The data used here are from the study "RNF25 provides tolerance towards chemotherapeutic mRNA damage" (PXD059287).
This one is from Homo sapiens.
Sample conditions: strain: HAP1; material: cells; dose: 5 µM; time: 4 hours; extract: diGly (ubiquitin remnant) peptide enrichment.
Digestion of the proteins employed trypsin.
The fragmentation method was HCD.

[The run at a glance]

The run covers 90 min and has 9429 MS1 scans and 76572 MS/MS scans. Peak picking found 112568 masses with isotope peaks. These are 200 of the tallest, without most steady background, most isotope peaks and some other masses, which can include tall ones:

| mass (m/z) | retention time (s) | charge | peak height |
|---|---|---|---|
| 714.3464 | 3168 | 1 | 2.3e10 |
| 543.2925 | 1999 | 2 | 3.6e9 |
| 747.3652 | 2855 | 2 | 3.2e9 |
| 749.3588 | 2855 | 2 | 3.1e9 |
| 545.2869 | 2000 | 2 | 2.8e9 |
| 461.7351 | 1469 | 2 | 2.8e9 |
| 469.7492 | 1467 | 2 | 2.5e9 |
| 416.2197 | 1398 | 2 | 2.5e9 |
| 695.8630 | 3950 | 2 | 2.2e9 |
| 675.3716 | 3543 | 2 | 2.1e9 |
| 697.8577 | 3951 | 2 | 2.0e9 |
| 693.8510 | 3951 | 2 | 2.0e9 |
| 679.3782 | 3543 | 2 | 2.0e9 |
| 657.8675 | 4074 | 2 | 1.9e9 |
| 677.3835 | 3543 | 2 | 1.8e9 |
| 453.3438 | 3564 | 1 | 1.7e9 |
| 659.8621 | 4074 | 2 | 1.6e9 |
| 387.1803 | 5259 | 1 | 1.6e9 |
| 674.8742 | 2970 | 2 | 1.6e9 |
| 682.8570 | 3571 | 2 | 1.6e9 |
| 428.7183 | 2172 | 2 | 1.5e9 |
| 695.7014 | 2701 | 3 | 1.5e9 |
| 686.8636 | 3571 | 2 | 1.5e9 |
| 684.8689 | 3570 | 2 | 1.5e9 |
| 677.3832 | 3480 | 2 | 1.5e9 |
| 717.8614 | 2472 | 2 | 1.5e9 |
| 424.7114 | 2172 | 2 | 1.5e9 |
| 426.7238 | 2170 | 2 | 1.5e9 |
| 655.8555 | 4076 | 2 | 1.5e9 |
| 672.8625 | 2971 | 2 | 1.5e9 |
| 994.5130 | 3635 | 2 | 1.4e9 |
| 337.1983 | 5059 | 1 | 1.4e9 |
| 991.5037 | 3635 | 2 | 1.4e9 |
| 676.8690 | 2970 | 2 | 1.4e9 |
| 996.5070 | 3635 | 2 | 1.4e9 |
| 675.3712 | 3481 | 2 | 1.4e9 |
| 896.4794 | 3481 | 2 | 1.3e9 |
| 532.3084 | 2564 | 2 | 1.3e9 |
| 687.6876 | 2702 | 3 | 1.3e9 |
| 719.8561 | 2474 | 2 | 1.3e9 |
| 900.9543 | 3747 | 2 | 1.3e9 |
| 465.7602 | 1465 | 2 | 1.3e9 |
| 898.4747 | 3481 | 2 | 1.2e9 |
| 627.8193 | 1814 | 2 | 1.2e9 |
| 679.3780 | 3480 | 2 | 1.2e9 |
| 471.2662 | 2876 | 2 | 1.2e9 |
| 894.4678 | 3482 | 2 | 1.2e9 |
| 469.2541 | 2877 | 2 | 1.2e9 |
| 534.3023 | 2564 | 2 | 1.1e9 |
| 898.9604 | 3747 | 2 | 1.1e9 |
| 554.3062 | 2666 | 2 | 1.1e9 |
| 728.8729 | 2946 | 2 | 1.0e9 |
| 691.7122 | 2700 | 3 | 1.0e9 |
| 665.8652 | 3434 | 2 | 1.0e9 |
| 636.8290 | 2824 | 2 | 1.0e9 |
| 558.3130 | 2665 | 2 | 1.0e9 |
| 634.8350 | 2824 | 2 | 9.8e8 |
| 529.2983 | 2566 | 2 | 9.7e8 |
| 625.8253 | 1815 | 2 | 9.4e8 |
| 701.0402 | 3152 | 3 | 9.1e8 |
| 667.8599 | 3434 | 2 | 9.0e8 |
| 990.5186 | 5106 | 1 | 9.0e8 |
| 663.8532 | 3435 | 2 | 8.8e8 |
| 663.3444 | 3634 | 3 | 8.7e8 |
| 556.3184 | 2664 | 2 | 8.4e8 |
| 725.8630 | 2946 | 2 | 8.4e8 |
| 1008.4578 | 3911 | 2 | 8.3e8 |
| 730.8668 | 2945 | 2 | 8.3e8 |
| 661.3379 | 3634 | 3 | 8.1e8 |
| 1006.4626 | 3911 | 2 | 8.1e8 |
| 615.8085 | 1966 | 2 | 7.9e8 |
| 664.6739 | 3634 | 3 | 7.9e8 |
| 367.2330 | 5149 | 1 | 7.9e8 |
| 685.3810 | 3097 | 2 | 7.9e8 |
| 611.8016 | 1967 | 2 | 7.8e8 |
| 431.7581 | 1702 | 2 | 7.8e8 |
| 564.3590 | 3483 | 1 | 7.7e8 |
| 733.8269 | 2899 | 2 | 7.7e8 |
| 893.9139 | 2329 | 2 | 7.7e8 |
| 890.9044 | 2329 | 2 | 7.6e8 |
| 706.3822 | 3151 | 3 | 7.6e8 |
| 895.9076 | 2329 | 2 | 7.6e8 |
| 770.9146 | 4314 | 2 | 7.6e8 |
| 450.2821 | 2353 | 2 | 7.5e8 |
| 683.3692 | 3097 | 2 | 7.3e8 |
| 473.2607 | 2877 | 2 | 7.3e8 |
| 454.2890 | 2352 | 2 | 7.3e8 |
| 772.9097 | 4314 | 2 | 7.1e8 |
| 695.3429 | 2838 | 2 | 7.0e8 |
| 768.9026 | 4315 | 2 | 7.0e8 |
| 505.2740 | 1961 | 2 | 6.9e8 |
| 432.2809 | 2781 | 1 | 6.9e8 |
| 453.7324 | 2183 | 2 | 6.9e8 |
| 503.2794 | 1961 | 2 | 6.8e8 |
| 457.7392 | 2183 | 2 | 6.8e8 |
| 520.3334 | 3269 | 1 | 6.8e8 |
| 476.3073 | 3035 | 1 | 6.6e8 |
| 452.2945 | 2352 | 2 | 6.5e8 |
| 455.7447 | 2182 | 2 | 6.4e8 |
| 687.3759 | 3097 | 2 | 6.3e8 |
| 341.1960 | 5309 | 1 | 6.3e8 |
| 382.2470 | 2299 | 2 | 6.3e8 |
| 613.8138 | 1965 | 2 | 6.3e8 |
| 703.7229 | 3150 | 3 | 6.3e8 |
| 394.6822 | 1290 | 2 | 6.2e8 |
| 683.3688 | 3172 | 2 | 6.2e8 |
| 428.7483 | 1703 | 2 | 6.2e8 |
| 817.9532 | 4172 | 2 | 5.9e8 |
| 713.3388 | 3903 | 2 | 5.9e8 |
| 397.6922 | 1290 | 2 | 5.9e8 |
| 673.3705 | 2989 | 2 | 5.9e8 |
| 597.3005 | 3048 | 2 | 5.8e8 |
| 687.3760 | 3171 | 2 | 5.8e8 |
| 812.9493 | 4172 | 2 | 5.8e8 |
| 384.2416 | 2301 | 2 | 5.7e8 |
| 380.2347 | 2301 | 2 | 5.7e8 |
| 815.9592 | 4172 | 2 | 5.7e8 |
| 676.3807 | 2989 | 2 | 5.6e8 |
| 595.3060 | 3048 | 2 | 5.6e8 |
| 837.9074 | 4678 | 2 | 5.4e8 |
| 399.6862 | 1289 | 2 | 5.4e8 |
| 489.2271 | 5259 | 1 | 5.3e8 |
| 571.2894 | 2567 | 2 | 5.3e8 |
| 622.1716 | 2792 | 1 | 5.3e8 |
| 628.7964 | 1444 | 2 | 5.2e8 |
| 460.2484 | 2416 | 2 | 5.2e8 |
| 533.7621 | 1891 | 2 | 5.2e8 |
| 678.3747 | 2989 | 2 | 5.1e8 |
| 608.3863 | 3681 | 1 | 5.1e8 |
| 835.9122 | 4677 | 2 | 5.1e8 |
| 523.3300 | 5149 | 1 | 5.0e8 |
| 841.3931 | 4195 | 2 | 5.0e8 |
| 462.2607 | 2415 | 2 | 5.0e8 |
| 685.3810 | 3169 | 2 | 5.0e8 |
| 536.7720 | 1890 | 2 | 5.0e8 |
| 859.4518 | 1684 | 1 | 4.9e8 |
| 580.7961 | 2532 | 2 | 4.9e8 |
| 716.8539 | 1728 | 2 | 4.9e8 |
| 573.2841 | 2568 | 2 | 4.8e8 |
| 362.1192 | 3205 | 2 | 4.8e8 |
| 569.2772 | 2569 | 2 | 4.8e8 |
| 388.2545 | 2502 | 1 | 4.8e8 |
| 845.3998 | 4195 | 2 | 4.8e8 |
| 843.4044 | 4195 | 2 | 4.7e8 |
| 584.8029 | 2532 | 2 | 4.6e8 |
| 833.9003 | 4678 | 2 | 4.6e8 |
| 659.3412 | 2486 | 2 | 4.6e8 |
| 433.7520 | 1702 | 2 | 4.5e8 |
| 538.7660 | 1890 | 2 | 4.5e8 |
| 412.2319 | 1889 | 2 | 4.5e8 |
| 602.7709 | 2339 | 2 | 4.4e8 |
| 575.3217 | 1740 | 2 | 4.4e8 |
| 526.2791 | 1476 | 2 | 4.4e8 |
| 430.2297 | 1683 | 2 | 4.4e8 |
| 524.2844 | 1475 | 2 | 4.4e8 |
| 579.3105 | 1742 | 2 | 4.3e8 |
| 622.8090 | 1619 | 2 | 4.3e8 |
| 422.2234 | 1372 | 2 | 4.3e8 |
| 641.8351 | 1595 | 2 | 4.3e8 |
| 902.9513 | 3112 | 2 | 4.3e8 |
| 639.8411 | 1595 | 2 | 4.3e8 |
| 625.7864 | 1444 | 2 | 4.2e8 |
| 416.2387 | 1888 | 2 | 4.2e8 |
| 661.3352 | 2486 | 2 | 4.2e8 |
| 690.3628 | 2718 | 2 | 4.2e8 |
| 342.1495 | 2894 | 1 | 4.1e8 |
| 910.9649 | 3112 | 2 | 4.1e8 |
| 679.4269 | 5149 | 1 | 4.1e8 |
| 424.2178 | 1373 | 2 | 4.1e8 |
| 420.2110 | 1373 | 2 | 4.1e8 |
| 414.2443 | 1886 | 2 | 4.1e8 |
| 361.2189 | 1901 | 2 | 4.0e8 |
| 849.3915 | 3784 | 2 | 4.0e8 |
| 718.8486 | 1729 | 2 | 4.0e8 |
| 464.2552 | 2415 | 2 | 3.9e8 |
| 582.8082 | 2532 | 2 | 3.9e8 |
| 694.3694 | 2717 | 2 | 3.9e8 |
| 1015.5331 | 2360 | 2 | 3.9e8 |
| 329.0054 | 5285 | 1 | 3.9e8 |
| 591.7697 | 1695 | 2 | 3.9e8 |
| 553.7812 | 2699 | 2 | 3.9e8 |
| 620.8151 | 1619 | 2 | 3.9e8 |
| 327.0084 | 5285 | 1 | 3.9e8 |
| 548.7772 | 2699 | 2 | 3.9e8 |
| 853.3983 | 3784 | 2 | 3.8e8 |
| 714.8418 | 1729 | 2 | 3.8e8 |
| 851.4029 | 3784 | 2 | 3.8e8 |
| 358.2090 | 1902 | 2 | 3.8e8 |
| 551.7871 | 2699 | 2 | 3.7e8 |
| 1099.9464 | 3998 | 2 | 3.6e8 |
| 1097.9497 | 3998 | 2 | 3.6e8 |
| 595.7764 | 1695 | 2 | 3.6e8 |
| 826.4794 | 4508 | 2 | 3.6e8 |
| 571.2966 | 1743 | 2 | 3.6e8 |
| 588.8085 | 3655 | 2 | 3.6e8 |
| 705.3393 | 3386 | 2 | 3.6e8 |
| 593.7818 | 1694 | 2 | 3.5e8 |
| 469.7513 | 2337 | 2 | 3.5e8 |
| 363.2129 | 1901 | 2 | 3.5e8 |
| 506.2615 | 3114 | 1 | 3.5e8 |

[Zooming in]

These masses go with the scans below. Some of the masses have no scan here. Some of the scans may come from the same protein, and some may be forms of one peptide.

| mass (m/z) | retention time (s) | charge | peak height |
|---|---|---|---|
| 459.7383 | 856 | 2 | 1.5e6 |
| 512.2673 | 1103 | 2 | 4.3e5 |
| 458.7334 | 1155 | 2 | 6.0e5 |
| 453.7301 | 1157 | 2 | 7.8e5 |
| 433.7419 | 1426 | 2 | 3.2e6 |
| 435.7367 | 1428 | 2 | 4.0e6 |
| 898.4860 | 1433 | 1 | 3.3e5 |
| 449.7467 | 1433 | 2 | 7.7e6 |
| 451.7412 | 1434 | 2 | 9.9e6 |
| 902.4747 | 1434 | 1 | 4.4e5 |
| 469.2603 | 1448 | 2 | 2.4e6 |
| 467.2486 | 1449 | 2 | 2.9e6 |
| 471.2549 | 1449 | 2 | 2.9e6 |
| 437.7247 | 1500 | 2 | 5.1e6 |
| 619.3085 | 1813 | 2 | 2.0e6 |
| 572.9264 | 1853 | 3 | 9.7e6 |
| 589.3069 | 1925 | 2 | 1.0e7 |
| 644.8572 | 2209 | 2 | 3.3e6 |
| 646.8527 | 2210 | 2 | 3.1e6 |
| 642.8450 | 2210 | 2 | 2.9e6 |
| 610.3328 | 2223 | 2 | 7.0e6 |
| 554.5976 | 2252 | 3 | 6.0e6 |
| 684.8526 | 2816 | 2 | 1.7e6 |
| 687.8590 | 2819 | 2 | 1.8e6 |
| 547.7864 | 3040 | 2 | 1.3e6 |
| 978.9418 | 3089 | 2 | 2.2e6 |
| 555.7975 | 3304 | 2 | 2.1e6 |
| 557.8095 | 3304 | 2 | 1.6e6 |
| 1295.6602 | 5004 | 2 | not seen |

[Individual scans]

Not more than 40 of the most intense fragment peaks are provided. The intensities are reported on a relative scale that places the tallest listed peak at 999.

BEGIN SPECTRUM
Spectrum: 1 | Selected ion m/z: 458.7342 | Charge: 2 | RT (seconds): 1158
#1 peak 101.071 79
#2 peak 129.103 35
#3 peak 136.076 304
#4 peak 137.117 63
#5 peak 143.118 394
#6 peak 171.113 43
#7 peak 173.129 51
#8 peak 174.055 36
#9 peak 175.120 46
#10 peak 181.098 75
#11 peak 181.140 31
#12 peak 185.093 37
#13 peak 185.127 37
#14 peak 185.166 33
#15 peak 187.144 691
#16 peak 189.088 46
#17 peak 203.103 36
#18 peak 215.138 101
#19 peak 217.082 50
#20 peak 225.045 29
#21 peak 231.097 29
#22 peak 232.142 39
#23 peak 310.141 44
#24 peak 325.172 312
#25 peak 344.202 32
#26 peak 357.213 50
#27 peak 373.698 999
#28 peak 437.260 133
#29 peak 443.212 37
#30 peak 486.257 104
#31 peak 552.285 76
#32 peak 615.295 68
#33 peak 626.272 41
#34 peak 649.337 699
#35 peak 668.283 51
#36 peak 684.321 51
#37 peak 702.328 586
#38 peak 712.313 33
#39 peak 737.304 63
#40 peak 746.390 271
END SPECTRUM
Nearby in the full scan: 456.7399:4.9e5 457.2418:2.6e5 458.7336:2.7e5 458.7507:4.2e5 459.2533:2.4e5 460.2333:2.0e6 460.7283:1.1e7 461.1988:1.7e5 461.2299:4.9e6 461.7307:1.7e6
Peak identities:
185.127,y1
187.144,a2
215.138,b2
357.213,y3
486.257,y4
615.295,y5
684.321,y6-H2O
702.328,y6
Proposed peptides:
#1 TLSEEATR(+10.01) | 99%

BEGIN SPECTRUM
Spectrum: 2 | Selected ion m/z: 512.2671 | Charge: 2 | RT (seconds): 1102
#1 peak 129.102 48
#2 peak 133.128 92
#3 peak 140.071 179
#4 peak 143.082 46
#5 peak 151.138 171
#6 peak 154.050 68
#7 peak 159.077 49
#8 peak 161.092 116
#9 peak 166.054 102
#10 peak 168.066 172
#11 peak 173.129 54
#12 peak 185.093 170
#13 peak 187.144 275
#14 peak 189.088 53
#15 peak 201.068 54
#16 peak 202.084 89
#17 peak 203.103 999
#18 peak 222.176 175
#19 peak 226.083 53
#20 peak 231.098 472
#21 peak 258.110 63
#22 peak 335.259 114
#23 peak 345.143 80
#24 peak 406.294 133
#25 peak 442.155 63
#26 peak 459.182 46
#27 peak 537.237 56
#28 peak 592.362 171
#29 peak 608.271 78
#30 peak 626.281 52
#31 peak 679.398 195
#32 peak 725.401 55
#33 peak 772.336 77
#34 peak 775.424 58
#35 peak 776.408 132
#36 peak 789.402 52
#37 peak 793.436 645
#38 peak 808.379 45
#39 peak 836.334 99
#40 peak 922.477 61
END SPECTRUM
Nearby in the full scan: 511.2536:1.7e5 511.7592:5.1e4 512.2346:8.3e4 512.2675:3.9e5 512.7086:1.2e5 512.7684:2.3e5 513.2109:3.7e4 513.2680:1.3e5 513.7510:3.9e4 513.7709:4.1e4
Peak identities:
203.103,a2
231.098,b2
345.143,b3
679.398,y4
776.408,y5-NH3
793.436,y5
922.477,y6
Proposed peptides:
#1 TENVK(+114.04)YR | 35%
#2 another sequence or form | 65%

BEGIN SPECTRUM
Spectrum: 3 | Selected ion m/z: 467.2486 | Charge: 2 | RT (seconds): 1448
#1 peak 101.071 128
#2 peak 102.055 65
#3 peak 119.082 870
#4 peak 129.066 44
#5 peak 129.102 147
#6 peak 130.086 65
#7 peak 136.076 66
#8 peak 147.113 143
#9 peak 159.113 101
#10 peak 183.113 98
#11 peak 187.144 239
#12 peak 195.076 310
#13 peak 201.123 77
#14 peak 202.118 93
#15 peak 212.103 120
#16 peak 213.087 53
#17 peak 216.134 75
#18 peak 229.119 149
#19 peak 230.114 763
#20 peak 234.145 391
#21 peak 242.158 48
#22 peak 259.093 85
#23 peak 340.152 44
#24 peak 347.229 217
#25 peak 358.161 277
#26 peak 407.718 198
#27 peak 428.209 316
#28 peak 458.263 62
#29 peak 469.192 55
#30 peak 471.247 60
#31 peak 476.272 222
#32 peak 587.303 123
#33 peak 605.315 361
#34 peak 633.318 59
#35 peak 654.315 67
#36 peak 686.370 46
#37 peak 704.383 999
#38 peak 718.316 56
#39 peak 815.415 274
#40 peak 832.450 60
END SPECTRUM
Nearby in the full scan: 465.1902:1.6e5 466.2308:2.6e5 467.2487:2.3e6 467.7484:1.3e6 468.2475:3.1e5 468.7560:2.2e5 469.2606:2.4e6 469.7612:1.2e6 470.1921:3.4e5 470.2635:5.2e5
Peak identities:
101.071,imm Q
102.055,imm E
129.102,y1-H2O
130.086,y1-NH3
147.113,y1
183.113,int LS-H2O
201.123,int LS
202.118,a2
212.103,b2-H2O
213.087,b2-NH3
216.134,y2-H2O
229.119,int VE
230.114,b2
234.145,y2
259.093,int EE
340.152,int VEE-H2O
347.229,y3
358.161,int VEE
407.718,y7-H2O++
458.263,y4-H2O
471.247,int VEEL
476.272,y4
587.303,y5-H2O
605.315,y5
686.370,y6-H2O
704.383,y6
815.415,y7-NH3
Proposed peptides:
#1 TQVEELSK | 99%

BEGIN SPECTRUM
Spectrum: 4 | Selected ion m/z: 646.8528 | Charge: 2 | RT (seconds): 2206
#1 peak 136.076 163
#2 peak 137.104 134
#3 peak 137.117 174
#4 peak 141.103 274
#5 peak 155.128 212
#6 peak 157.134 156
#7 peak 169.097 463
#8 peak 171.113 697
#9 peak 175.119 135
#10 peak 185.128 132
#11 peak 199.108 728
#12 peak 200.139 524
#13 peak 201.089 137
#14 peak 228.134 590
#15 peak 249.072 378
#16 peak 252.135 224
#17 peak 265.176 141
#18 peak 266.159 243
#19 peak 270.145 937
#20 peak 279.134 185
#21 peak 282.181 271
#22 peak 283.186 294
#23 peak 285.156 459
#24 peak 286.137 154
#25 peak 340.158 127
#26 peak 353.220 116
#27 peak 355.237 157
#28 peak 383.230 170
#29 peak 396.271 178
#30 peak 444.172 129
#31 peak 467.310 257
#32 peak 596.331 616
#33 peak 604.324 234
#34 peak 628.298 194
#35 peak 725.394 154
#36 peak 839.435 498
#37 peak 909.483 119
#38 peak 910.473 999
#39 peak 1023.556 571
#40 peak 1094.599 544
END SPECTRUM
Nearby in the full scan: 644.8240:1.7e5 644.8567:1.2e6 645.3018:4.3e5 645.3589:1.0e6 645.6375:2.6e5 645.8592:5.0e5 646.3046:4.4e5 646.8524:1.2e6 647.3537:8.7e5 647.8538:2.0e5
Peak identities:
137.117,y1-H2O
141.103,int PA-CO
155.128,y1
157.134,int AL-CO
169.097,int PA
171.113,a2
185.128,int AL
199.108,b2
201.089,int EA
252.135,b3-H2O
265.176,y2-H2O
266.159,y2-NH3
270.145,b3
282.181,int PAL
283.186,y2
353.220,int PALA
355.237,a4
383.230,b4
396.271,y3
444.172,int ANEE
467.310,y4
596.331,y11++
725.394,y6
839.435,y7
910.473,y8
1023.556,y9
1094.599,y10
Proposed peptides:
#1 TPALANEEALQK(+8.01) | 99%

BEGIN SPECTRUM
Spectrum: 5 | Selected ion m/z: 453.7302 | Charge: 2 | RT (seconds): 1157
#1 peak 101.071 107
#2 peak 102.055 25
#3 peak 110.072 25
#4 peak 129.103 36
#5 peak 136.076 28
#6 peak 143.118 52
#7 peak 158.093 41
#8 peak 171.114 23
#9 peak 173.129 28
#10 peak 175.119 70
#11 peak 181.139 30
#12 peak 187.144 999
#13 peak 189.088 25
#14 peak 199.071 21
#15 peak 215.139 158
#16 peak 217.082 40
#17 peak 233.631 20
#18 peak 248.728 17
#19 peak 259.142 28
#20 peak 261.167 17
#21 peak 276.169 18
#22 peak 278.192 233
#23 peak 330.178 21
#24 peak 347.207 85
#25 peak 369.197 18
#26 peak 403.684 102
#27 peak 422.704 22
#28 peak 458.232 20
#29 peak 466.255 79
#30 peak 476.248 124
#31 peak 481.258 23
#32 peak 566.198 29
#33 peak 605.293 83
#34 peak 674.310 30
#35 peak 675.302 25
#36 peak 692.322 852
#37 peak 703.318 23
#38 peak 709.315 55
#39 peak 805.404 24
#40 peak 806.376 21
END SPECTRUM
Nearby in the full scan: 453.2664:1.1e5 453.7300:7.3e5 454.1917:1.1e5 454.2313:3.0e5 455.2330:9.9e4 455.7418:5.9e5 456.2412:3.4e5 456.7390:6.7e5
Relative to scan 1, the neutral mass is about 10.01 Da lighter. Recurring here: that scan's b2. Shifted by that mass: scan 1's y1 to 175.119, y3 to 347.207, y4 to 476.248, y5 to 605.293, y6 to 692.322.
Peak identities:
102.055,imm E
158.093,y1-NH3
175.119,y1
187.144,a2
189.088,int SE-CO
199.071,int SE-H2O
215.139,b2
217.082,int SE
259.142,y2-NH3
276.169,y2
330.178,y3-NH3
347.207,y3
458.232,y4-H2O
476.248,y4
605.293,y5
674.310,y6-H2O
675.302,y6-NH3
692.322,y6
805.404,y7
Proposed peptides:
#1 TLSEEATR | 99%

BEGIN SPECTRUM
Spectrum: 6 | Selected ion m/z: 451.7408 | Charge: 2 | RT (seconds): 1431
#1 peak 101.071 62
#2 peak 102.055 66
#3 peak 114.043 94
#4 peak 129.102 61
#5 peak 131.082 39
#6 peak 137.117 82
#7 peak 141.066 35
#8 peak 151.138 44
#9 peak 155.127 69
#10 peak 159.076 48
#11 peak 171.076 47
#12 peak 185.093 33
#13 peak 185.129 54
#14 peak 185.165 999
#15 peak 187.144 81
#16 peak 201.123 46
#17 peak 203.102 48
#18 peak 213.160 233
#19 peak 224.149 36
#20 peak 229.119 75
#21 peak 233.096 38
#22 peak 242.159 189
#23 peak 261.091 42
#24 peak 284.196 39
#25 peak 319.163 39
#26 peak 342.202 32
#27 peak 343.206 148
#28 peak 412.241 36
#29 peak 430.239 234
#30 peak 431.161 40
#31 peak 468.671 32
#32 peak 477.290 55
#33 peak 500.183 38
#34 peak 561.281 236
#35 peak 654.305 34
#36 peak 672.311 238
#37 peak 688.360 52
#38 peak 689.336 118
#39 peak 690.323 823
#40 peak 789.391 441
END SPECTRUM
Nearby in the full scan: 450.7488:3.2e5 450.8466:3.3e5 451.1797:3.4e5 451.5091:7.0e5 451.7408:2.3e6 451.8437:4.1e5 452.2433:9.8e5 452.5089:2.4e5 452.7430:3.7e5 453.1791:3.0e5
Peak identities:
102.055,imm E
137.117,y1-H2O
155.127,y1
185.165,a2
201.123,int VE-CO
213.160,b2
224.149,y2-H2O
229.119,int VE
233.096,int EM-CO
242.159,y2
261.091,int EM
342.202,b3
343.206,y3
430.239,y4
561.281,y5
672.311,y6-H2O
690.323,y6
789.391,y7
Proposed peptides:
#1 IVEMSTSK(+8.01) | 99%

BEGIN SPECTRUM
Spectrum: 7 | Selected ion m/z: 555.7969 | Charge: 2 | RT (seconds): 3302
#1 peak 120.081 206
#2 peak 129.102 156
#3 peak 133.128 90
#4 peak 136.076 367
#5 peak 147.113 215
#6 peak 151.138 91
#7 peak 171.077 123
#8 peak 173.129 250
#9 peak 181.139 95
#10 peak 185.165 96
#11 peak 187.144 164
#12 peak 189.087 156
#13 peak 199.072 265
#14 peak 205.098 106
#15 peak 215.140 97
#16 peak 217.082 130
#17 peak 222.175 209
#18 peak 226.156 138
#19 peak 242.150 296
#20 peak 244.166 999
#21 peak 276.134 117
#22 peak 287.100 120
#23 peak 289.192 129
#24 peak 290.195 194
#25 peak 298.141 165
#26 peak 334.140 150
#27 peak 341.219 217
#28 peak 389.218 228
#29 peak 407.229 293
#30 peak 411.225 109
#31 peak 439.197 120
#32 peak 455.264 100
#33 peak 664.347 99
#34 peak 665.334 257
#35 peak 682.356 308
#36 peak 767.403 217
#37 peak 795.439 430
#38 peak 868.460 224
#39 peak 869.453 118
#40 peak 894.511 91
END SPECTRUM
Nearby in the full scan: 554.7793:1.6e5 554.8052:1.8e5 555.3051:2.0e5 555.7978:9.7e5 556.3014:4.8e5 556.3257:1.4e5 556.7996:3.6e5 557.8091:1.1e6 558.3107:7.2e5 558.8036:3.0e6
Peak identities:
120.081,imm F
129.102,y1-H2O
136.076,imm Y
147.113,y1
189.087,a2
199.072,b2-H2O
217.082,b2
226.156,y2-H2O
242.150,int LQ
244.166,y2
276.134,int QF
298.141,b3-H2O
341.219,int VLQ
389.218,y3-H2O
407.229,y3
411.225,b4-H2O
439.197,int QFY
665.334,y5-NH3
682.356,y5
795.439,y6
894.511,y7
Proposed peptides:
#1 ESVLQFYPK | 99%

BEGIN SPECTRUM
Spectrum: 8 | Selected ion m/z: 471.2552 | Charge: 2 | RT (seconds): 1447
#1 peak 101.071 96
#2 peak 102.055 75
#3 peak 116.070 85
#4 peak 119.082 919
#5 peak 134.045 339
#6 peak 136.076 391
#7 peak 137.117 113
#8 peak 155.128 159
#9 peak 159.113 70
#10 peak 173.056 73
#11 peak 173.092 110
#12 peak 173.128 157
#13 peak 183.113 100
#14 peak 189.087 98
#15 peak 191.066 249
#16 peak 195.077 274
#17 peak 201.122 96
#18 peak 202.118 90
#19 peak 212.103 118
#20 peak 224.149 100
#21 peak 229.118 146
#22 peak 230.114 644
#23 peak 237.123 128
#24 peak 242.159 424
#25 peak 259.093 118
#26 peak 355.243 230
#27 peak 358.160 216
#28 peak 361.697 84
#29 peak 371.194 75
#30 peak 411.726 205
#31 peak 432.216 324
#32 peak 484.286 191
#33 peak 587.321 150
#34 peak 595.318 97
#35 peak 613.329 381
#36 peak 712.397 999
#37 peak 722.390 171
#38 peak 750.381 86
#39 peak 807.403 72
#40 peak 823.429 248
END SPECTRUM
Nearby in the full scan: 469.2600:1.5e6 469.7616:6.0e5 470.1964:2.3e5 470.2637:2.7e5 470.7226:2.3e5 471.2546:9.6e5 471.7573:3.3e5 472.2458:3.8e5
Compared with scan 3, the neutral mass is about 8.01 Da heavier. Shared peaks include scan 3's b2. Shifted by that mass: scan 3's y1 to 155.128, y2 to 242.159, y3 to 355.243, y4 to 484.286, y5 to 613.329.
Peak identities:
101.071,imm Q
102.055,imm E
137.117,y1-H2O
155.128,y1
173.128,int LS-CO
183.113,int LS-H2O
201.122,int LS
202.118,a2
212.103,b2-H2O
224.149,y2-H2O
229.118,int VE
230.114,b2
242.159,y2
259.093,int EE
355.243,y3
358.160,int VEE
411.726,y7-H2O++
484.286,y4
595.318,y5-H2O
613.329,y5
712.397,y6
823.429,y7-NH3
Proposed peptides:
#1 TQVEELSK(+8.01) | 99%

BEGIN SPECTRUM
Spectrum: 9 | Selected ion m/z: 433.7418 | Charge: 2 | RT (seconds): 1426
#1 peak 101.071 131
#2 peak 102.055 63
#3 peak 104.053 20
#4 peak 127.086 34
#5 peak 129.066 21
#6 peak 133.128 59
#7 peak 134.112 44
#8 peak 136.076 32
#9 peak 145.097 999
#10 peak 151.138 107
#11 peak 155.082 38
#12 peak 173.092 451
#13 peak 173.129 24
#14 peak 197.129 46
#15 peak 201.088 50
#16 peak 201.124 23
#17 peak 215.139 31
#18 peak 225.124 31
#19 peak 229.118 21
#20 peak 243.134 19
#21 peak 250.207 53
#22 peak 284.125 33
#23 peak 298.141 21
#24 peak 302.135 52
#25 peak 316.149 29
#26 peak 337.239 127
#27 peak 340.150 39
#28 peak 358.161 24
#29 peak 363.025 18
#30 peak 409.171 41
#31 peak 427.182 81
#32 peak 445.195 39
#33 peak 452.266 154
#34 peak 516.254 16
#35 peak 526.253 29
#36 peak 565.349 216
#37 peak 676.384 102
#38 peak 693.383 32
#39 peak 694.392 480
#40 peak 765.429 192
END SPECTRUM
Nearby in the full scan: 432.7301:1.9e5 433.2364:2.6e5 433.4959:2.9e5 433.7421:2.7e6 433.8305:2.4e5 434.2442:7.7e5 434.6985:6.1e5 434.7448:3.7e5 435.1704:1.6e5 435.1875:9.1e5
Peak identities:
102.055,imm E
133.128,y1-H2O
134.112,y1-NH3
145.097,a2
151.138,y1
155.082,b2-H2O
173.092,b2
201.088,int AE
201.124,int ID-CO
215.139,int EI-CO
225.124,int EI-H2O
229.118,int ID
243.134,int EI
250.207,y2
284.125,b3-H2O
298.141,int IDS-H2O
302.135,b3
316.149,int IDS
337.239,y3
340.150,int EID-H2O
358.161,int EID
445.195,int EIDS
452.266,y4
565.349,y5
676.384,y6-H2O
694.392,y6
765.429,y7
Proposed peptides:
#1 TAEIDSVK(+4.03) | 99%

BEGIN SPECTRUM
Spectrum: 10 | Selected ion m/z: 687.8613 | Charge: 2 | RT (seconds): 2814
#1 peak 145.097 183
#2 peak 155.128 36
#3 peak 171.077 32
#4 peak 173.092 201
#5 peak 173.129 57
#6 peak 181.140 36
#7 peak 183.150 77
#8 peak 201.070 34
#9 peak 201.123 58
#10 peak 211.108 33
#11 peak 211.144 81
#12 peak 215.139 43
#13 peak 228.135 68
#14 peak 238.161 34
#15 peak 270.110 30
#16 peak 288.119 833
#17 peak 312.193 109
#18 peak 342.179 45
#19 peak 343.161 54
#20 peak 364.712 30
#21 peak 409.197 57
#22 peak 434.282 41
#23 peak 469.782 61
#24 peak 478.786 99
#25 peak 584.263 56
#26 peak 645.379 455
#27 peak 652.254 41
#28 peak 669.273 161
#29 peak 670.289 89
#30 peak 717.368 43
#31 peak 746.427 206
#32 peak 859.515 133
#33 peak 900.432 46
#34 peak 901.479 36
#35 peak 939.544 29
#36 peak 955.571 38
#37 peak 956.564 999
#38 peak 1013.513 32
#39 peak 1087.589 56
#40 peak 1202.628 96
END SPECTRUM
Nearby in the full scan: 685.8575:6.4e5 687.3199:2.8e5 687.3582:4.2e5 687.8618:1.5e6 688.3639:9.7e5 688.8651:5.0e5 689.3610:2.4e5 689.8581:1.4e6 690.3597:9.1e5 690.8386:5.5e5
Peak identities:
145.097,a2
173.092,b2
181.140,y1
183.150,int PL-CO
211.144,int PL
215.139,int LT
238.161,y2
270.110,b3-H2O
288.119,b3
312.193,int PLT
364.712,y7-H2O++
434.282,y4
469.782,y9-H2O++
478.786,y9++
645.379,y6
746.427,y7
859.515,y8
939.544,y9-NH3
956.564,y9
1202.628,y11
Proposed peptides:
#1 TADMPLTPNPVGR(+6.02) | 99%

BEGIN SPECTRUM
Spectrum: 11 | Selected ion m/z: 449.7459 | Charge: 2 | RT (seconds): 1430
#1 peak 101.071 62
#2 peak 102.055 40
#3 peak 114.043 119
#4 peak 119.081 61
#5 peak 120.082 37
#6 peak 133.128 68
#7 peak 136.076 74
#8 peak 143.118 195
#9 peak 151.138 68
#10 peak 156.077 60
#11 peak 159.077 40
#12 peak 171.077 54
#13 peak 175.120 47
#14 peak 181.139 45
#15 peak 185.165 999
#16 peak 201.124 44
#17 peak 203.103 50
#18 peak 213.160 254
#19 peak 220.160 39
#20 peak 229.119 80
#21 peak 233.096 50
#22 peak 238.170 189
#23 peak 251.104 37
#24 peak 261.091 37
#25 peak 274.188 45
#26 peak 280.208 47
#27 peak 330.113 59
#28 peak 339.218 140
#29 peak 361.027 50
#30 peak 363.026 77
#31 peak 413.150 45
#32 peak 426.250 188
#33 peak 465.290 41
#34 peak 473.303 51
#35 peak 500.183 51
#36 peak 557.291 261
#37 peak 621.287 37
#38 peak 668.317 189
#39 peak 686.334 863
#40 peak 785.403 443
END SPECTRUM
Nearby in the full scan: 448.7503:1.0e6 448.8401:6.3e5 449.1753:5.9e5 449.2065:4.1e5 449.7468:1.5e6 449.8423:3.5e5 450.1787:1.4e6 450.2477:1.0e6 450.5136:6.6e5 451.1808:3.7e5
Against scan 6, the neutral mass is about 3.99 Da lighter. Recurring here: that scan's b2. Shifted by that mass: that scan's y1 to 151.138, y2 to 238.170, y3 to 339.218, y4 to 426.250, y5 to 557.291.
Peak identities:
102.055,imm E
133.128,y1-H2O
151.138,y1
185.165,a2
201.124,int VE-CO
213.160,b2
220.160,y2-H2O
229.119,int VE
233.096,int EM-CO
238.170,y2
261.091,int EM
339.218,y3
426.250,y4
557.291,y5
668.317,y6-H2O
686.334,y6
785.403,y7
Proposed peptides:
#1 IVEMSTSK(+4.03) | 99%

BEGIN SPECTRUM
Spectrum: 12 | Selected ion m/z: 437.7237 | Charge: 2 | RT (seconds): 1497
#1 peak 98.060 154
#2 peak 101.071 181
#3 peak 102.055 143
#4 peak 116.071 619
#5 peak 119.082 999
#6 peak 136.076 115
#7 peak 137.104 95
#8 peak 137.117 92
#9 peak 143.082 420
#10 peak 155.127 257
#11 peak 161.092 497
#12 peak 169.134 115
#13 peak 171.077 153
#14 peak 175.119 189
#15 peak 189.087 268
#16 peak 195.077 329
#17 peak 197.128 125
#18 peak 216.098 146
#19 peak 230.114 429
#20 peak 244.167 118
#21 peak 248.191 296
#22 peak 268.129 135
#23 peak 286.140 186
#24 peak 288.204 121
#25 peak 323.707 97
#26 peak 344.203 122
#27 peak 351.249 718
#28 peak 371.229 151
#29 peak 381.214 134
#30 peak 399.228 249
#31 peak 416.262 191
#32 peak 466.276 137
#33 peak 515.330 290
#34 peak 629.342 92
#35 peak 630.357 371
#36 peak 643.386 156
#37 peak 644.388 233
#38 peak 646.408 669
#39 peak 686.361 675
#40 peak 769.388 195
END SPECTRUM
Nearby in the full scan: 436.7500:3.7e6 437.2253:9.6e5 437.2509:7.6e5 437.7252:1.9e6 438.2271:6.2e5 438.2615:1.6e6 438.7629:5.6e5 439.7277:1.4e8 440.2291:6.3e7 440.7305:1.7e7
Peak identities:
136.076,imm Y
137.117,y1-H2O
155.127,y1
161.092,a2
171.077,b2-H2O
189.087,b2
351.249,y3
466.276,y4
629.342,y5
686.361,y6
Proposed peptides:
#1 STGYDPVK(+8.01) | 99%

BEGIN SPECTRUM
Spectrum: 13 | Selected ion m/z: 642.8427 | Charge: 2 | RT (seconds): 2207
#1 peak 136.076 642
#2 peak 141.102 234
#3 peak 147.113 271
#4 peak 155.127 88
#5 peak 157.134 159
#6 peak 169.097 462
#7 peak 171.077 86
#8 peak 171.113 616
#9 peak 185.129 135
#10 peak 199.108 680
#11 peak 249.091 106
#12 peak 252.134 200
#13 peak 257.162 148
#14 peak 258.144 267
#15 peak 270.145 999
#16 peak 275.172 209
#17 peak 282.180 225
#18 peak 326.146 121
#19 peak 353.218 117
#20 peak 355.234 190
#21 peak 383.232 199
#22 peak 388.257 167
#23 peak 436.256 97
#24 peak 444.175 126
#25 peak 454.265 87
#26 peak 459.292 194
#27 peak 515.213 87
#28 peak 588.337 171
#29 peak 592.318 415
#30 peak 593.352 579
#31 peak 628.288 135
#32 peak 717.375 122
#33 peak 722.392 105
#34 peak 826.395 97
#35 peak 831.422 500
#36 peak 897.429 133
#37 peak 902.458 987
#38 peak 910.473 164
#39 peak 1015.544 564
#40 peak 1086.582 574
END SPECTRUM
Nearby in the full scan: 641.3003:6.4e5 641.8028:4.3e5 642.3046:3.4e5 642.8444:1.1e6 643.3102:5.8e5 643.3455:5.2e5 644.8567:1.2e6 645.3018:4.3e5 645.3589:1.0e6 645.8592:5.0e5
Against scan 4, this peptide measures about 8.02 Da lighter. The peaks in common include scan 4's b2, b3 and b4. Moved by the same mass: scan 4's y1 to 147.113, y2 to 275.172, y3 to 388.257, y4 to 459.292, y6 to 717.375.
Peak identities:
141.102,int PA-CO
147.113,y1
157.134,int AL-CO
169.097,int PA
171.113,a2
185.129,int AL
199.108,b2
252.134,b3-H2O
257.162,y2-H2O
258.144,y2-NH3
270.145,b3
275.172,y2
282.180,int PAL
353.218,int PALA
355.234,a4
383.232,b4
388.257,y3
436.256,b5-H2O
444.175,int ANEE
454.265,b5
459.292,y4
588.337,y5
592.318,y11++
717.375,y6
826.395,b8
831.422,y7
897.429,b9
902.458,y8
1015.544,y9
1086.582,y10
Proposed peptides:
#1 TPALANEEALQK | 99%

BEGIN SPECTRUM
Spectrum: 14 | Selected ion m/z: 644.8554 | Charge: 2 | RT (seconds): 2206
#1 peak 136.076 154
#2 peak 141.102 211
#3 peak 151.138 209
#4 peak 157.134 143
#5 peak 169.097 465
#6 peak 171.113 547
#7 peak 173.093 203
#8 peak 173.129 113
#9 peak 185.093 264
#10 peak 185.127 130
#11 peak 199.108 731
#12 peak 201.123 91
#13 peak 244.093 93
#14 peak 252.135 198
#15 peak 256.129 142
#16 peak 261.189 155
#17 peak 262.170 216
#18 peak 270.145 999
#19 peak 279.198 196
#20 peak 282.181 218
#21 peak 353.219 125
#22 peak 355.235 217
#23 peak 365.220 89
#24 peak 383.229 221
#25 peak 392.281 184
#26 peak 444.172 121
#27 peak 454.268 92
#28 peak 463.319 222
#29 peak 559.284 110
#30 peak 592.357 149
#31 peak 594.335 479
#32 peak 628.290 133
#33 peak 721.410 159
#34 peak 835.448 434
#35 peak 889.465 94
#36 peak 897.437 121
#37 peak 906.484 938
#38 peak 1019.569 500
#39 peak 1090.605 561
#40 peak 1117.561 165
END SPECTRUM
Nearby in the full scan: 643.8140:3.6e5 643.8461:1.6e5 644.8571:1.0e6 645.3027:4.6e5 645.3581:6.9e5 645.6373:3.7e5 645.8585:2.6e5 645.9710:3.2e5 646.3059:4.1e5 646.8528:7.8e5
Compared with scan 13, this peptide measures about 4.03 Da heavier. Recurring here: scan 13's b2, b3, b4, b5 and b9. Shifted by that mass: scan 13's y1 to 151.138, y2 to 279.198, y3 to 392.281, y4 to 463.319, y5 to 592.357.
Peak identities:
141.102,int PA-CO
151.138,y1
157.134,int AL-CO
169.097,int PA
171.113,a2
185.127,int AL
199.108,b2
244.093,int NE
252.135,b3-H2O
261.189,y2-H2O
262.170,y2-NH3
270.145,b3
279.198,y2
282.181,int PAL
353.219,int PALA
355.235,a4
365.220,b4-H2O
383.229,b4
392.281,y3
444.172,int ANEE
454.268,b5
463.319,y4
592.357,y5
594.335,y11++
721.410,y6
835.448,y7
889.465,y8-NH3
897.437,b9
906.484,y8
1019.569,y9
1090.605,y10
Proposed peptides:
#1 TPALANEEALQK(+4.03) | 99%

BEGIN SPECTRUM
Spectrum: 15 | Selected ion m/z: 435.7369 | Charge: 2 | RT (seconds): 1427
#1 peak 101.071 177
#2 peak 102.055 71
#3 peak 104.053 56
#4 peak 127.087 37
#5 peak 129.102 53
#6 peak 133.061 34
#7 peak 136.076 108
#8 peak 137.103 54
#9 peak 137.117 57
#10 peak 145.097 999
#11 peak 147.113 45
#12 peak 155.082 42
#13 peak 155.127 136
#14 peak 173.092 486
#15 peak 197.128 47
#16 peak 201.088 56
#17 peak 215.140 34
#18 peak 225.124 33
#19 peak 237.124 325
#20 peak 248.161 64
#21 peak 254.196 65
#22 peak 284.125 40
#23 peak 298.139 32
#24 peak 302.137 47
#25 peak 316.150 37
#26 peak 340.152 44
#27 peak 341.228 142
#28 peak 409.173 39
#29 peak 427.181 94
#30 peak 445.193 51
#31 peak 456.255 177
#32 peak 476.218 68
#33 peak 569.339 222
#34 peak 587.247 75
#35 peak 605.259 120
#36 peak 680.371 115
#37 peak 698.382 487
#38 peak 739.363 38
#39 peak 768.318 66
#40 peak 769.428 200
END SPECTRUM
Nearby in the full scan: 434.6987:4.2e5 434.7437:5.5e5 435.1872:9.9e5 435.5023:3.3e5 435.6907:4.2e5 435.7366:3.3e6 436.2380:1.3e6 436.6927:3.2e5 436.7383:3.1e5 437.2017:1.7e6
Relative to scan 9, the neutral mass is about 3.99 Da heavier. Recurring here: scan 9's b2 and b3. Shifted by that mass: that scan's y1 to 155.127, y2 to 254.196, y3 to 341.228, y4 to 456.255, y5 to 569.339.
Peak identities:
102.055,imm E
137.117,y1-H2O
145.097,a2
155.082,b2-H2O
155.127,y1
173.092,b2
201.088,int AE
254.196,y2
284.125,b3-H2O
298.139,int IDS-H2O
302.137,b3
316.150,int IDS
341.228,y3
445.193,int EIDS
456.255,y4
569.339,y5
680.371,y6-H2O
698.382,y6
Proposed peptides:
#1 TAEIDSVK(+8.01) | 99%

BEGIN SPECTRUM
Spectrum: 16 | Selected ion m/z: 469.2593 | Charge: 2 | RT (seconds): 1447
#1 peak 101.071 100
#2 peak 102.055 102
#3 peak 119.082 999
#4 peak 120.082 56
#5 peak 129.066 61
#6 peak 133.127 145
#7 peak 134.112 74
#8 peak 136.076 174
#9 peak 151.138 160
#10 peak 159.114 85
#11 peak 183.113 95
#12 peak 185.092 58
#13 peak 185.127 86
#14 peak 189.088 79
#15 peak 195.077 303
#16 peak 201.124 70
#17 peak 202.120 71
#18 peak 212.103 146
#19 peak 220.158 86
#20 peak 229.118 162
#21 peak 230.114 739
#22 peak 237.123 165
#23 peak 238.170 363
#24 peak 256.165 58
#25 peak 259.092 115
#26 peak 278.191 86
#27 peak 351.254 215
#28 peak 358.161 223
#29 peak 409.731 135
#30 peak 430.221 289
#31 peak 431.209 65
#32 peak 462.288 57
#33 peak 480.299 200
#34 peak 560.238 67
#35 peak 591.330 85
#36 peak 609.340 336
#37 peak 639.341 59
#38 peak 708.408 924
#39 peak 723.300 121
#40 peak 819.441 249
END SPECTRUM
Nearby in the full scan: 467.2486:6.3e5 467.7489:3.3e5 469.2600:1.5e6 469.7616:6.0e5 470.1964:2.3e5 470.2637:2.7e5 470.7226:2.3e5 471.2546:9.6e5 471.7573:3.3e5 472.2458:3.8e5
Against scan 3, the neutral mass is about 4.02 Da heavier. Shared peaks include scan 3's b2. Shifted by that mass: scan 3's y1 to 151.138, y2 to 238.170, y3 to 351.254, y4 to 480.299, y5 to 609.340.
Peak identities:
101.071,imm Q
102.055,imm E
133.127,y1-H2O
134.112,y1-NH3
151.138,y1
183.113,int LS-H2O
201.124,int LS
202.120,a2
212.103,b2-H2O
220.158,y2-H2O
229.118,int VE
230.114,b2
238.170,y2
259.092,int EE
351.254,y3
358.161,int VEE
409.731,y7-H2O++
462.288,y4-H2O
480.299,y4
591.330,y5-H2O
609.340,y5
708.408,y6
819.441,y7-NH3
Proposed peptides:
#1 TQVEELSK(+4.03) | 99%

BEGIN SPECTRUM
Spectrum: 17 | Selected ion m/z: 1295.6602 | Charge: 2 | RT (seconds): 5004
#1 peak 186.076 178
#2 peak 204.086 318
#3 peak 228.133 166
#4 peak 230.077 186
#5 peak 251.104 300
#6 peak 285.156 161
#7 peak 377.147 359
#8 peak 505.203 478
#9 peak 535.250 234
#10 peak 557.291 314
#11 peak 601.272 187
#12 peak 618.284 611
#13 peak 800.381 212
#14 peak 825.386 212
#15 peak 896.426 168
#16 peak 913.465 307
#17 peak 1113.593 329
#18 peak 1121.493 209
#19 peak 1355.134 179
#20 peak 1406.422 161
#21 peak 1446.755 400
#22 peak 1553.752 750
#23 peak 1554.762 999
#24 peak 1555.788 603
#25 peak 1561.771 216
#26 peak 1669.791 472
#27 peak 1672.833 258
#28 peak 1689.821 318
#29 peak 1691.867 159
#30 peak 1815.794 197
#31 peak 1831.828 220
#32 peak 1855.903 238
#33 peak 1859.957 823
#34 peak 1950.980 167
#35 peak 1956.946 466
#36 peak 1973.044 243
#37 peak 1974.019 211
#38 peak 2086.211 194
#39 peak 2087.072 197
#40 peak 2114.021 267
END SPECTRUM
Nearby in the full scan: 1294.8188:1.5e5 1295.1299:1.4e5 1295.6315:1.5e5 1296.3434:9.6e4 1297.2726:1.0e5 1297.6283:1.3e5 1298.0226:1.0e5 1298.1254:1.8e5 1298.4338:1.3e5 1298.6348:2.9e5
Peak identities:
230.077,b2
377.147,b3
505.203,b4
557.291,y5
601.272,b5-NH3
618.284,b5
800.381,y7
896.426,y8-NH3
913.465,y8
1113.593,y10
1446.755,y13
1561.771,y14
1672.833,y15-NH3
1689.821,y15
1859.957,y17
1973.044,y18
Proposed peptides:
#1 NDFQLIGIQDGYLSLLQDSGEVR(+10.01) | 99%

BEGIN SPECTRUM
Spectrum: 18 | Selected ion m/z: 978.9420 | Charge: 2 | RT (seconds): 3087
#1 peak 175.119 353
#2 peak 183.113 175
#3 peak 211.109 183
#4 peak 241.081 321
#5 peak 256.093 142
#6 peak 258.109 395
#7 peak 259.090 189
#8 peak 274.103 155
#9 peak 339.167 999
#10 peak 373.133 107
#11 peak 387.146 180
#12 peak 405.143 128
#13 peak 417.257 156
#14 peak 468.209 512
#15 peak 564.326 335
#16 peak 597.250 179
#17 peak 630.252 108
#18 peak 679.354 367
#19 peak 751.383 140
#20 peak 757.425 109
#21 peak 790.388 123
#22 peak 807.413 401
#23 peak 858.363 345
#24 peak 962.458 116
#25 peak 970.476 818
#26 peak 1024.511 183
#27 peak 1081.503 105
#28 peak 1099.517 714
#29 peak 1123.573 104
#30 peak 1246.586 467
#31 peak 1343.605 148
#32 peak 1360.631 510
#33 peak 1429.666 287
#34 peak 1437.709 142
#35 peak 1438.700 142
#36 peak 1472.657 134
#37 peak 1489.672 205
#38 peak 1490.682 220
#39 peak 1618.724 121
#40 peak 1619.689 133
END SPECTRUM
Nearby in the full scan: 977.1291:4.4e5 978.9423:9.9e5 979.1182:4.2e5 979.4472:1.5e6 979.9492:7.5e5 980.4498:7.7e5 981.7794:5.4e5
Peak identities:
175.119,y1
183.113,a2
211.109,b2
258.109,int QE
339.167,b3
373.133,int EEN
417.257,y2
468.209,b4
564.326,y3
597.250,b5
679.354,y4
790.388,y5-NH3
807.413,y5
858.363,b7
970.476,y6
1081.503,y7-H2O
1099.517,y7
1246.586,y8
1343.605,y9-NH3
1360.631,y9
1472.657,y10-NH3
1489.672,y10
1490.682,y10 isotope
1618.724,y11
Proposed peptides:
#1 (-17.03)-QVQEENFEYQDFK(+114.04)R | 99%

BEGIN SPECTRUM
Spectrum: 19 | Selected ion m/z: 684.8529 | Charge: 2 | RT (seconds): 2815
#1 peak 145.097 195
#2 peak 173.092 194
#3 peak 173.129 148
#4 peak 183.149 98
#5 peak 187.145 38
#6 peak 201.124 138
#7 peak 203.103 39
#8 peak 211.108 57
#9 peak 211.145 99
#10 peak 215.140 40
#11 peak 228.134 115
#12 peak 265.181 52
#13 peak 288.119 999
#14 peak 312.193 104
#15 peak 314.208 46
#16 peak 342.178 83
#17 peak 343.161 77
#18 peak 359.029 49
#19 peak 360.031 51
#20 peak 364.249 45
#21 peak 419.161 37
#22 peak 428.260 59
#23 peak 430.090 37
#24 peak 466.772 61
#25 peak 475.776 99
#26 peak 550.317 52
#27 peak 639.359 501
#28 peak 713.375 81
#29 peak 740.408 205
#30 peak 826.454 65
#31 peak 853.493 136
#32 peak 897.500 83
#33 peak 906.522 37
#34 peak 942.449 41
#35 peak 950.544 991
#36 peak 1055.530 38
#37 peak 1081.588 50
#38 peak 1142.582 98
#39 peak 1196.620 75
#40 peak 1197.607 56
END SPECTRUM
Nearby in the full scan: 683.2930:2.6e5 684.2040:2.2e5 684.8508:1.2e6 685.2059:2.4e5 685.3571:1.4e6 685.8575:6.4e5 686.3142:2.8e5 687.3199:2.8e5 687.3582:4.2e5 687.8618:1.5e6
Against scan 10, the neutral mass is about 6.02 Da lighter. The peaks in common include that scan's b2 and b3. Shifted by that mass: scan 10's y4 to 428.260, y6 to 639.359, y7 to 740.408, y8 to 853.493, y9 to 950.544.
Peak identities:
145.097,a2
173.092,b2
183.149,int PL-CO
187.145,int LT-CO
211.145,int PL
215.140,int LT
288.119,b3
312.193,int PLT
419.161,b4
428.260,y4
466.772,y9-H2O++
475.776,y9++
639.359,y6
740.408,y7
853.493,y8
950.544,y9
1081.588,y10
1196.620,y11
Proposed peptides:
#1 TADMPLTPNPVGR | 99%

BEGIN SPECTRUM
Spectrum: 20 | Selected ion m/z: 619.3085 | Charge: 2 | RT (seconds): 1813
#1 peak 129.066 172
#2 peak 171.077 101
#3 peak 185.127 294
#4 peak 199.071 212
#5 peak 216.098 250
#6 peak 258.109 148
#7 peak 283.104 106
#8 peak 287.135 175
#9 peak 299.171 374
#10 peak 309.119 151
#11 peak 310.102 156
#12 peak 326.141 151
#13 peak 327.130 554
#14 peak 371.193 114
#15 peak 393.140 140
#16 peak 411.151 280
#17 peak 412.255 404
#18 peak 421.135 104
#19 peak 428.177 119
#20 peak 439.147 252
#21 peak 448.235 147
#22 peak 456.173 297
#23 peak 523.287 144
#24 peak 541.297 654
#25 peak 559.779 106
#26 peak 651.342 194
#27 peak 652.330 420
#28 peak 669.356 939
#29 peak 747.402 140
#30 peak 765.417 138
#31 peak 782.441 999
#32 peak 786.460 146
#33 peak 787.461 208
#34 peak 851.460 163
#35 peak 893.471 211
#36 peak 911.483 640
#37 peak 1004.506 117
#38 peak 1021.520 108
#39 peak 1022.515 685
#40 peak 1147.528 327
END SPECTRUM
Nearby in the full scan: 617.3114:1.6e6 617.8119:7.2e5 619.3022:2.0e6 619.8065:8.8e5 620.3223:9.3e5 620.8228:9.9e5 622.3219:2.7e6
Peak identities:
185.127,y1
199.071,b2-H2O
327.130,b3-H2O
412.255,y3
456.173,b4-H2O
523.287,y4-H2O
541.297,y4
747.402,y6-NH3
893.471,y7
1004.506,y8-NH3
Proposed peptides:
#1 ESQEGR(+10.01)EVQR(+10.01) | 99%

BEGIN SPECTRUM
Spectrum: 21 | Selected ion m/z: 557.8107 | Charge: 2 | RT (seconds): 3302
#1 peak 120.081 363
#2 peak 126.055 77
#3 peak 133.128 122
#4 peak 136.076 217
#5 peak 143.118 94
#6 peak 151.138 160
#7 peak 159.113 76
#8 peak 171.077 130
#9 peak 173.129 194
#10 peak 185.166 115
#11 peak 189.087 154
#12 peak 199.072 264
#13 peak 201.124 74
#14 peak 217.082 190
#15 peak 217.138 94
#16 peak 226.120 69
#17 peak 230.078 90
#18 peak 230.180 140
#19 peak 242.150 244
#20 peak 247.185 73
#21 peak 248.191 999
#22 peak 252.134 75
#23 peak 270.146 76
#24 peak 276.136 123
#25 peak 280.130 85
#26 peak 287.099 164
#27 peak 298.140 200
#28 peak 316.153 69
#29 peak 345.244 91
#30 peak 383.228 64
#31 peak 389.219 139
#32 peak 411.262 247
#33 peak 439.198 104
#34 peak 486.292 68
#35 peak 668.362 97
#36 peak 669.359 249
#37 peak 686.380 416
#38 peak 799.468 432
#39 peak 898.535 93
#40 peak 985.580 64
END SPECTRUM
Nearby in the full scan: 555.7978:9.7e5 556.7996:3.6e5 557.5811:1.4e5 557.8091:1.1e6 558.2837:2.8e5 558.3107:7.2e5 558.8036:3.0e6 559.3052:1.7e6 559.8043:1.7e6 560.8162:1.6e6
Compared with scan 7, the neutral mass is about 4.03 Da heavier. Shared peaks include scan 7's b2. Shifted by that mass: that scan's y1 to 151.138, y2 to 248.191, y5 to 686.380, y6 to 799.468, y7 to 898.535.
Peak identities:
120.081,imm F
133.128,y1-H2O
136.076,imm Y
151.138,y1
189.087,a2
199.072,b2-H2O
217.082,b2
230.180,y2-H2O
242.150,int LQ
248.191,y2
276.136,int QF
298.140,b3-H2O
316.153,b3
389.219,int LQF
439.198,int QFY
669.359,y5-NH3
686.380,y5
799.468,y6
898.535,y7
985.580,y8
Proposed peptides:
#1 ESVLQFYPK(+4.03) | 99%

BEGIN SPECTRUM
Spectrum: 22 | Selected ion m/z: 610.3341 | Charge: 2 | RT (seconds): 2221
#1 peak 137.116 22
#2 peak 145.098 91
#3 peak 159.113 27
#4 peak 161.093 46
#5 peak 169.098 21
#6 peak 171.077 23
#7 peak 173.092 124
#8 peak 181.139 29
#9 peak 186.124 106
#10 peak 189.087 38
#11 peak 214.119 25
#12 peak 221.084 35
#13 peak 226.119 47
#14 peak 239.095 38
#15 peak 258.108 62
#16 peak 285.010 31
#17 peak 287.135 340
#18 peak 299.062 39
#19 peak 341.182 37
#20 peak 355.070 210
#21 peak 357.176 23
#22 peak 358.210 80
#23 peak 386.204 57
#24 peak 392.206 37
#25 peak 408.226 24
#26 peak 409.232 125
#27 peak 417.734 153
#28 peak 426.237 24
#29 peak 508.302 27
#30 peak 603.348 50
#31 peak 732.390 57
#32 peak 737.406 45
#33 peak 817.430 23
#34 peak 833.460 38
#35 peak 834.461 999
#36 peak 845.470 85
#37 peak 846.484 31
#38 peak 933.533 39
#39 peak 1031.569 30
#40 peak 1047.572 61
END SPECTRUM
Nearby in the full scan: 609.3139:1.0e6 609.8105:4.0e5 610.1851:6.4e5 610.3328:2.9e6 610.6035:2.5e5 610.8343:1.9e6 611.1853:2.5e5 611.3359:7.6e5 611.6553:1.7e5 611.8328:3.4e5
Peak identities:
161.093,a2
171.077,b2-H2O
189.087,b2
258.108,b3-H2O
357.176,b4-H2O
603.348,y6
732.390,y7
845.470,y8
1031.569,y10
Proposed peptides:
#1 TSSVLEGSALQK | 90%

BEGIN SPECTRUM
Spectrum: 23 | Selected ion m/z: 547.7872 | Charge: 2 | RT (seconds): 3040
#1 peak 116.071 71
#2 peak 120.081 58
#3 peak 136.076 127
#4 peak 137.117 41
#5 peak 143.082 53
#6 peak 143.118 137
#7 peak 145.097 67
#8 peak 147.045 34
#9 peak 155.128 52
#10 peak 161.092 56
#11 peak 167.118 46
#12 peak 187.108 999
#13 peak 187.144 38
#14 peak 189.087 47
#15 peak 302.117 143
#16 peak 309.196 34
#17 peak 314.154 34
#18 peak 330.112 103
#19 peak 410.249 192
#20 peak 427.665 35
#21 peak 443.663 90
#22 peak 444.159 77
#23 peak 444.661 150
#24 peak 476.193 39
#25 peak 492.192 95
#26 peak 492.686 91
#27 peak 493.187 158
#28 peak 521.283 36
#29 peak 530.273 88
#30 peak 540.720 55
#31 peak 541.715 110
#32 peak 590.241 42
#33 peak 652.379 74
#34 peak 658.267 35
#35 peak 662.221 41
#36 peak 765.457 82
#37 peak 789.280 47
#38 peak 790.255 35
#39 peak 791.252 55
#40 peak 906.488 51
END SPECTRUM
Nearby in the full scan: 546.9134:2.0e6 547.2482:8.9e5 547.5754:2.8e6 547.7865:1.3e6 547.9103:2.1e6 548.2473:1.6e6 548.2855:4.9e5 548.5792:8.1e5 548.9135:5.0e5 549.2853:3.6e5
Peak identities:
137.117,y1-H2O
155.128,y1
302.117,a2
330.112,b2
410.249,y4
521.283,y5-H2O
652.379,y6
765.457,y7
Proposed peptides:
#1 TC[+125.0477]ILEPTGK[+8.0142] | 70%
#2 another sequence or form | 30%

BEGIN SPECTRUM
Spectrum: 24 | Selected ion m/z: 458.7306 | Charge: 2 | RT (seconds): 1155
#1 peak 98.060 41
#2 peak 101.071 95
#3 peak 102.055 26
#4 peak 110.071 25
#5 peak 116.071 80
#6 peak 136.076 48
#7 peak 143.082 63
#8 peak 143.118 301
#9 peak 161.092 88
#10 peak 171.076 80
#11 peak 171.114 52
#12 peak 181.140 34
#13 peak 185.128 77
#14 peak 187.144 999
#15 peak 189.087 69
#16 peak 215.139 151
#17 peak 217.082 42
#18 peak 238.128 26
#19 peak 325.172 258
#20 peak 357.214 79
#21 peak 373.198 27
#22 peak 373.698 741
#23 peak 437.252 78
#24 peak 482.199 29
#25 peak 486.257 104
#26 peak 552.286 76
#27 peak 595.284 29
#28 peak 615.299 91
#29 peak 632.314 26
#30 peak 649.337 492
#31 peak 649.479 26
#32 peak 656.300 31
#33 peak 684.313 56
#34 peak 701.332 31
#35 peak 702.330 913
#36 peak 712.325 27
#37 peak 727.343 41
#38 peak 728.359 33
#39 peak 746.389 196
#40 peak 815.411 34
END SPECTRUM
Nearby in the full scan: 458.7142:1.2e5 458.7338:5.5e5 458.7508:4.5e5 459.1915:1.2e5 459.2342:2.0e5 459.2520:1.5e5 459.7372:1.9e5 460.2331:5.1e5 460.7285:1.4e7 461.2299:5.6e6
Same precursor as scan 1 and at about the same time. Recurring here: that scan's b2, y1, y3, y4, y5 and y6.
Peak identities:
102.055,imm E
185.128,y1
187.144,a2
189.087,int SE-CO
215.139,b2
217.082,int SE
357.214,y3
486.257,y4
615.299,y5
684.313,y6-H2O
702.330,y6
815.411,y7
Proposed peptides:
#1 TLSEEATR(+10.01) | 90%

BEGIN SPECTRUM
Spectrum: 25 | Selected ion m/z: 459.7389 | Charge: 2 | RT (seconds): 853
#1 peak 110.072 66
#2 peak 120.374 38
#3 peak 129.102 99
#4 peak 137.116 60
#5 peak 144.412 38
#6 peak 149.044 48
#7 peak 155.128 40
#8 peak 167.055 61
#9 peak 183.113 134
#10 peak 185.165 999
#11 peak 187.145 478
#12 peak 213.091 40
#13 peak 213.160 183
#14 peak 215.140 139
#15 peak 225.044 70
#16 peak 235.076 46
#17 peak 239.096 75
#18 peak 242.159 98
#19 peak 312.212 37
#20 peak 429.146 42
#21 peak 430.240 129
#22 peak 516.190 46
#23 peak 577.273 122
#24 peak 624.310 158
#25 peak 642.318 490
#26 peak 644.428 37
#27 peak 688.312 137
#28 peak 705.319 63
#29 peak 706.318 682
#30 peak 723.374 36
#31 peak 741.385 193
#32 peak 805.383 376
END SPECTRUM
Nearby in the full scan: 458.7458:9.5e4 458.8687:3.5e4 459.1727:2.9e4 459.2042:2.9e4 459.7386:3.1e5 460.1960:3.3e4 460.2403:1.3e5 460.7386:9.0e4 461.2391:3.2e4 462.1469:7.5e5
Compared with scan 6, the neutral mass is about 16.00 Da heavier. The peaks in common include that scan's b2, y1, y2 and y4. Moved by the same mass: that scan's y5 to 577.273, y6 to 706.318, y7 to 805.383.
Peak identities:
137.116,y1-H2O
155.128,y1
185.165,a2
213.160,b2
235.076,int M(+15.99)S
242.159,y2
430.240,y4
577.273,y5
642.318,y6-CH4SO
688.312,y6-H2O
706.318,y6
741.385,y7-CH4SO
805.383,y7
Proposed peptides:
#1 IVEM(+15.99)STSK(+8.01) | 99%

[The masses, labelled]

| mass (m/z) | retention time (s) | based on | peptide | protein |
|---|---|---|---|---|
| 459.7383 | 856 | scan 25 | IVEM(+15.99)STSK(+8.01) | EIF5A (or a close relative) |
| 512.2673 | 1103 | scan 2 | TENVK(+114.04)YR (only a guess) | AGGF1, if the peptide is right |
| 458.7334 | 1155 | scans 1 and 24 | TLSEEATR(+10.01) | CROCC |
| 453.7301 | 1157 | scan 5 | TLSEEATR | CROCC |
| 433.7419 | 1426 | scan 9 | TAEIDSVK(+4.03) | KIF14 |
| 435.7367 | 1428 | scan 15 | TAEIDSVK(+8.01) | KIF14 |
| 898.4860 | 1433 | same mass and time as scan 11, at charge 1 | IVEMSTSK(+4.03) | EIF5A (or a close relative) |
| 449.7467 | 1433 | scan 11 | IVEMSTSK(+4.03) | EIF5A (or a close relative) |
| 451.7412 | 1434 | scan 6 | IVEMSTSK(+8.01) | EIF5A (or a close relative) |
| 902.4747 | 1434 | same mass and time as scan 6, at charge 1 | IVEMSTSK(+8.01) | EIF5A (or a close relative) |
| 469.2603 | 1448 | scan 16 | TQVEELSK(+4.03) | AGGF1 |
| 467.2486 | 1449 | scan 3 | TQVEELSK | AGGF1 |
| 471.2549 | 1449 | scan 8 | TQVEELSK(+8.01) | AGGF1 |
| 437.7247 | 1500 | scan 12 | STGYDPVK(+8.01) | UBA2 |
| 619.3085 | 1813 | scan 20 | ESQEGR(+10.01)EVQR(+10.01) | CROCC |
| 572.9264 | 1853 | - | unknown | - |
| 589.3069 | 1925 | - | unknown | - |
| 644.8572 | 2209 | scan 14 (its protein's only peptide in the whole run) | TPALANEEALQK(+4.03) | MTFR1 (rests on one peptide) |
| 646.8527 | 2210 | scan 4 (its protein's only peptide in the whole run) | TPALANEEALQK(+8.01) | MTFR1 (rests on one peptide) |
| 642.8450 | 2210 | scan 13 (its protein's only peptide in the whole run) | TPALANEEALQK | MTFR1 (rests on one peptide) |
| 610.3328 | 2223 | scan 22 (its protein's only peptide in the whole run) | TSSVLEGSALQK | LCORL (rests on one peptide) |
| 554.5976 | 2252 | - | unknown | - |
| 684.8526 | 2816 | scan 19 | TADMPLTPNPVGR | KIF14 |
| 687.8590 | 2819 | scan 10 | TADMPLTPNPVGR(+6.02) | KIF14 |
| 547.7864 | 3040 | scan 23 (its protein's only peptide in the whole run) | TC[+125.0477]ILEPTGK[+8.0142] (uncertain) | ATXN7L2, if the peptide is right (rests on one peptide) |
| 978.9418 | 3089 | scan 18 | (-17.03)-QVQEENFEYQDFK(+114.04)R | KIF14 |
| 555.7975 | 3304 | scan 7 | ESVLQFYPK | UBA2 |
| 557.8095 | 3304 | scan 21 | ESVLQFYPK(+4.03) | UBA2 |
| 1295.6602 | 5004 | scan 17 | NDFQLIGIQDGYLSLLQDSGEVR(+10.01) | EIF5A |

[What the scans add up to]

- Scans 1, 5, 20 and 24: 2 peptides of Rootletin (CROCC, Q5TZA2). These scans cover residues 894-901 and 1186-1195 of its 2017 residues.
- Scans 6, 11, 17 and 25: 2 peptides of Eukaryotic translation initiation factor 5A-1 (EIF5A, P63241). These scans cover residues 40-47 and 87-109 of its 154 residues. 1 of the peptides could also come from a close relative.
- Scans 7, 12 and 21: 2 peptides of SUMO-activating enzyme subunit 2 (UBA2, Q9UBT2). These scans cover residues 78-86 and 246-253 of its 640 residues.
- Scans 9, 10, 15, 18 and 19: 3 peptides of Kinesin-like protein KIF14 (KIF14, Q15058). These scans cover residues 75-87, 135-142 and 1482-1495 of its 1648 residues.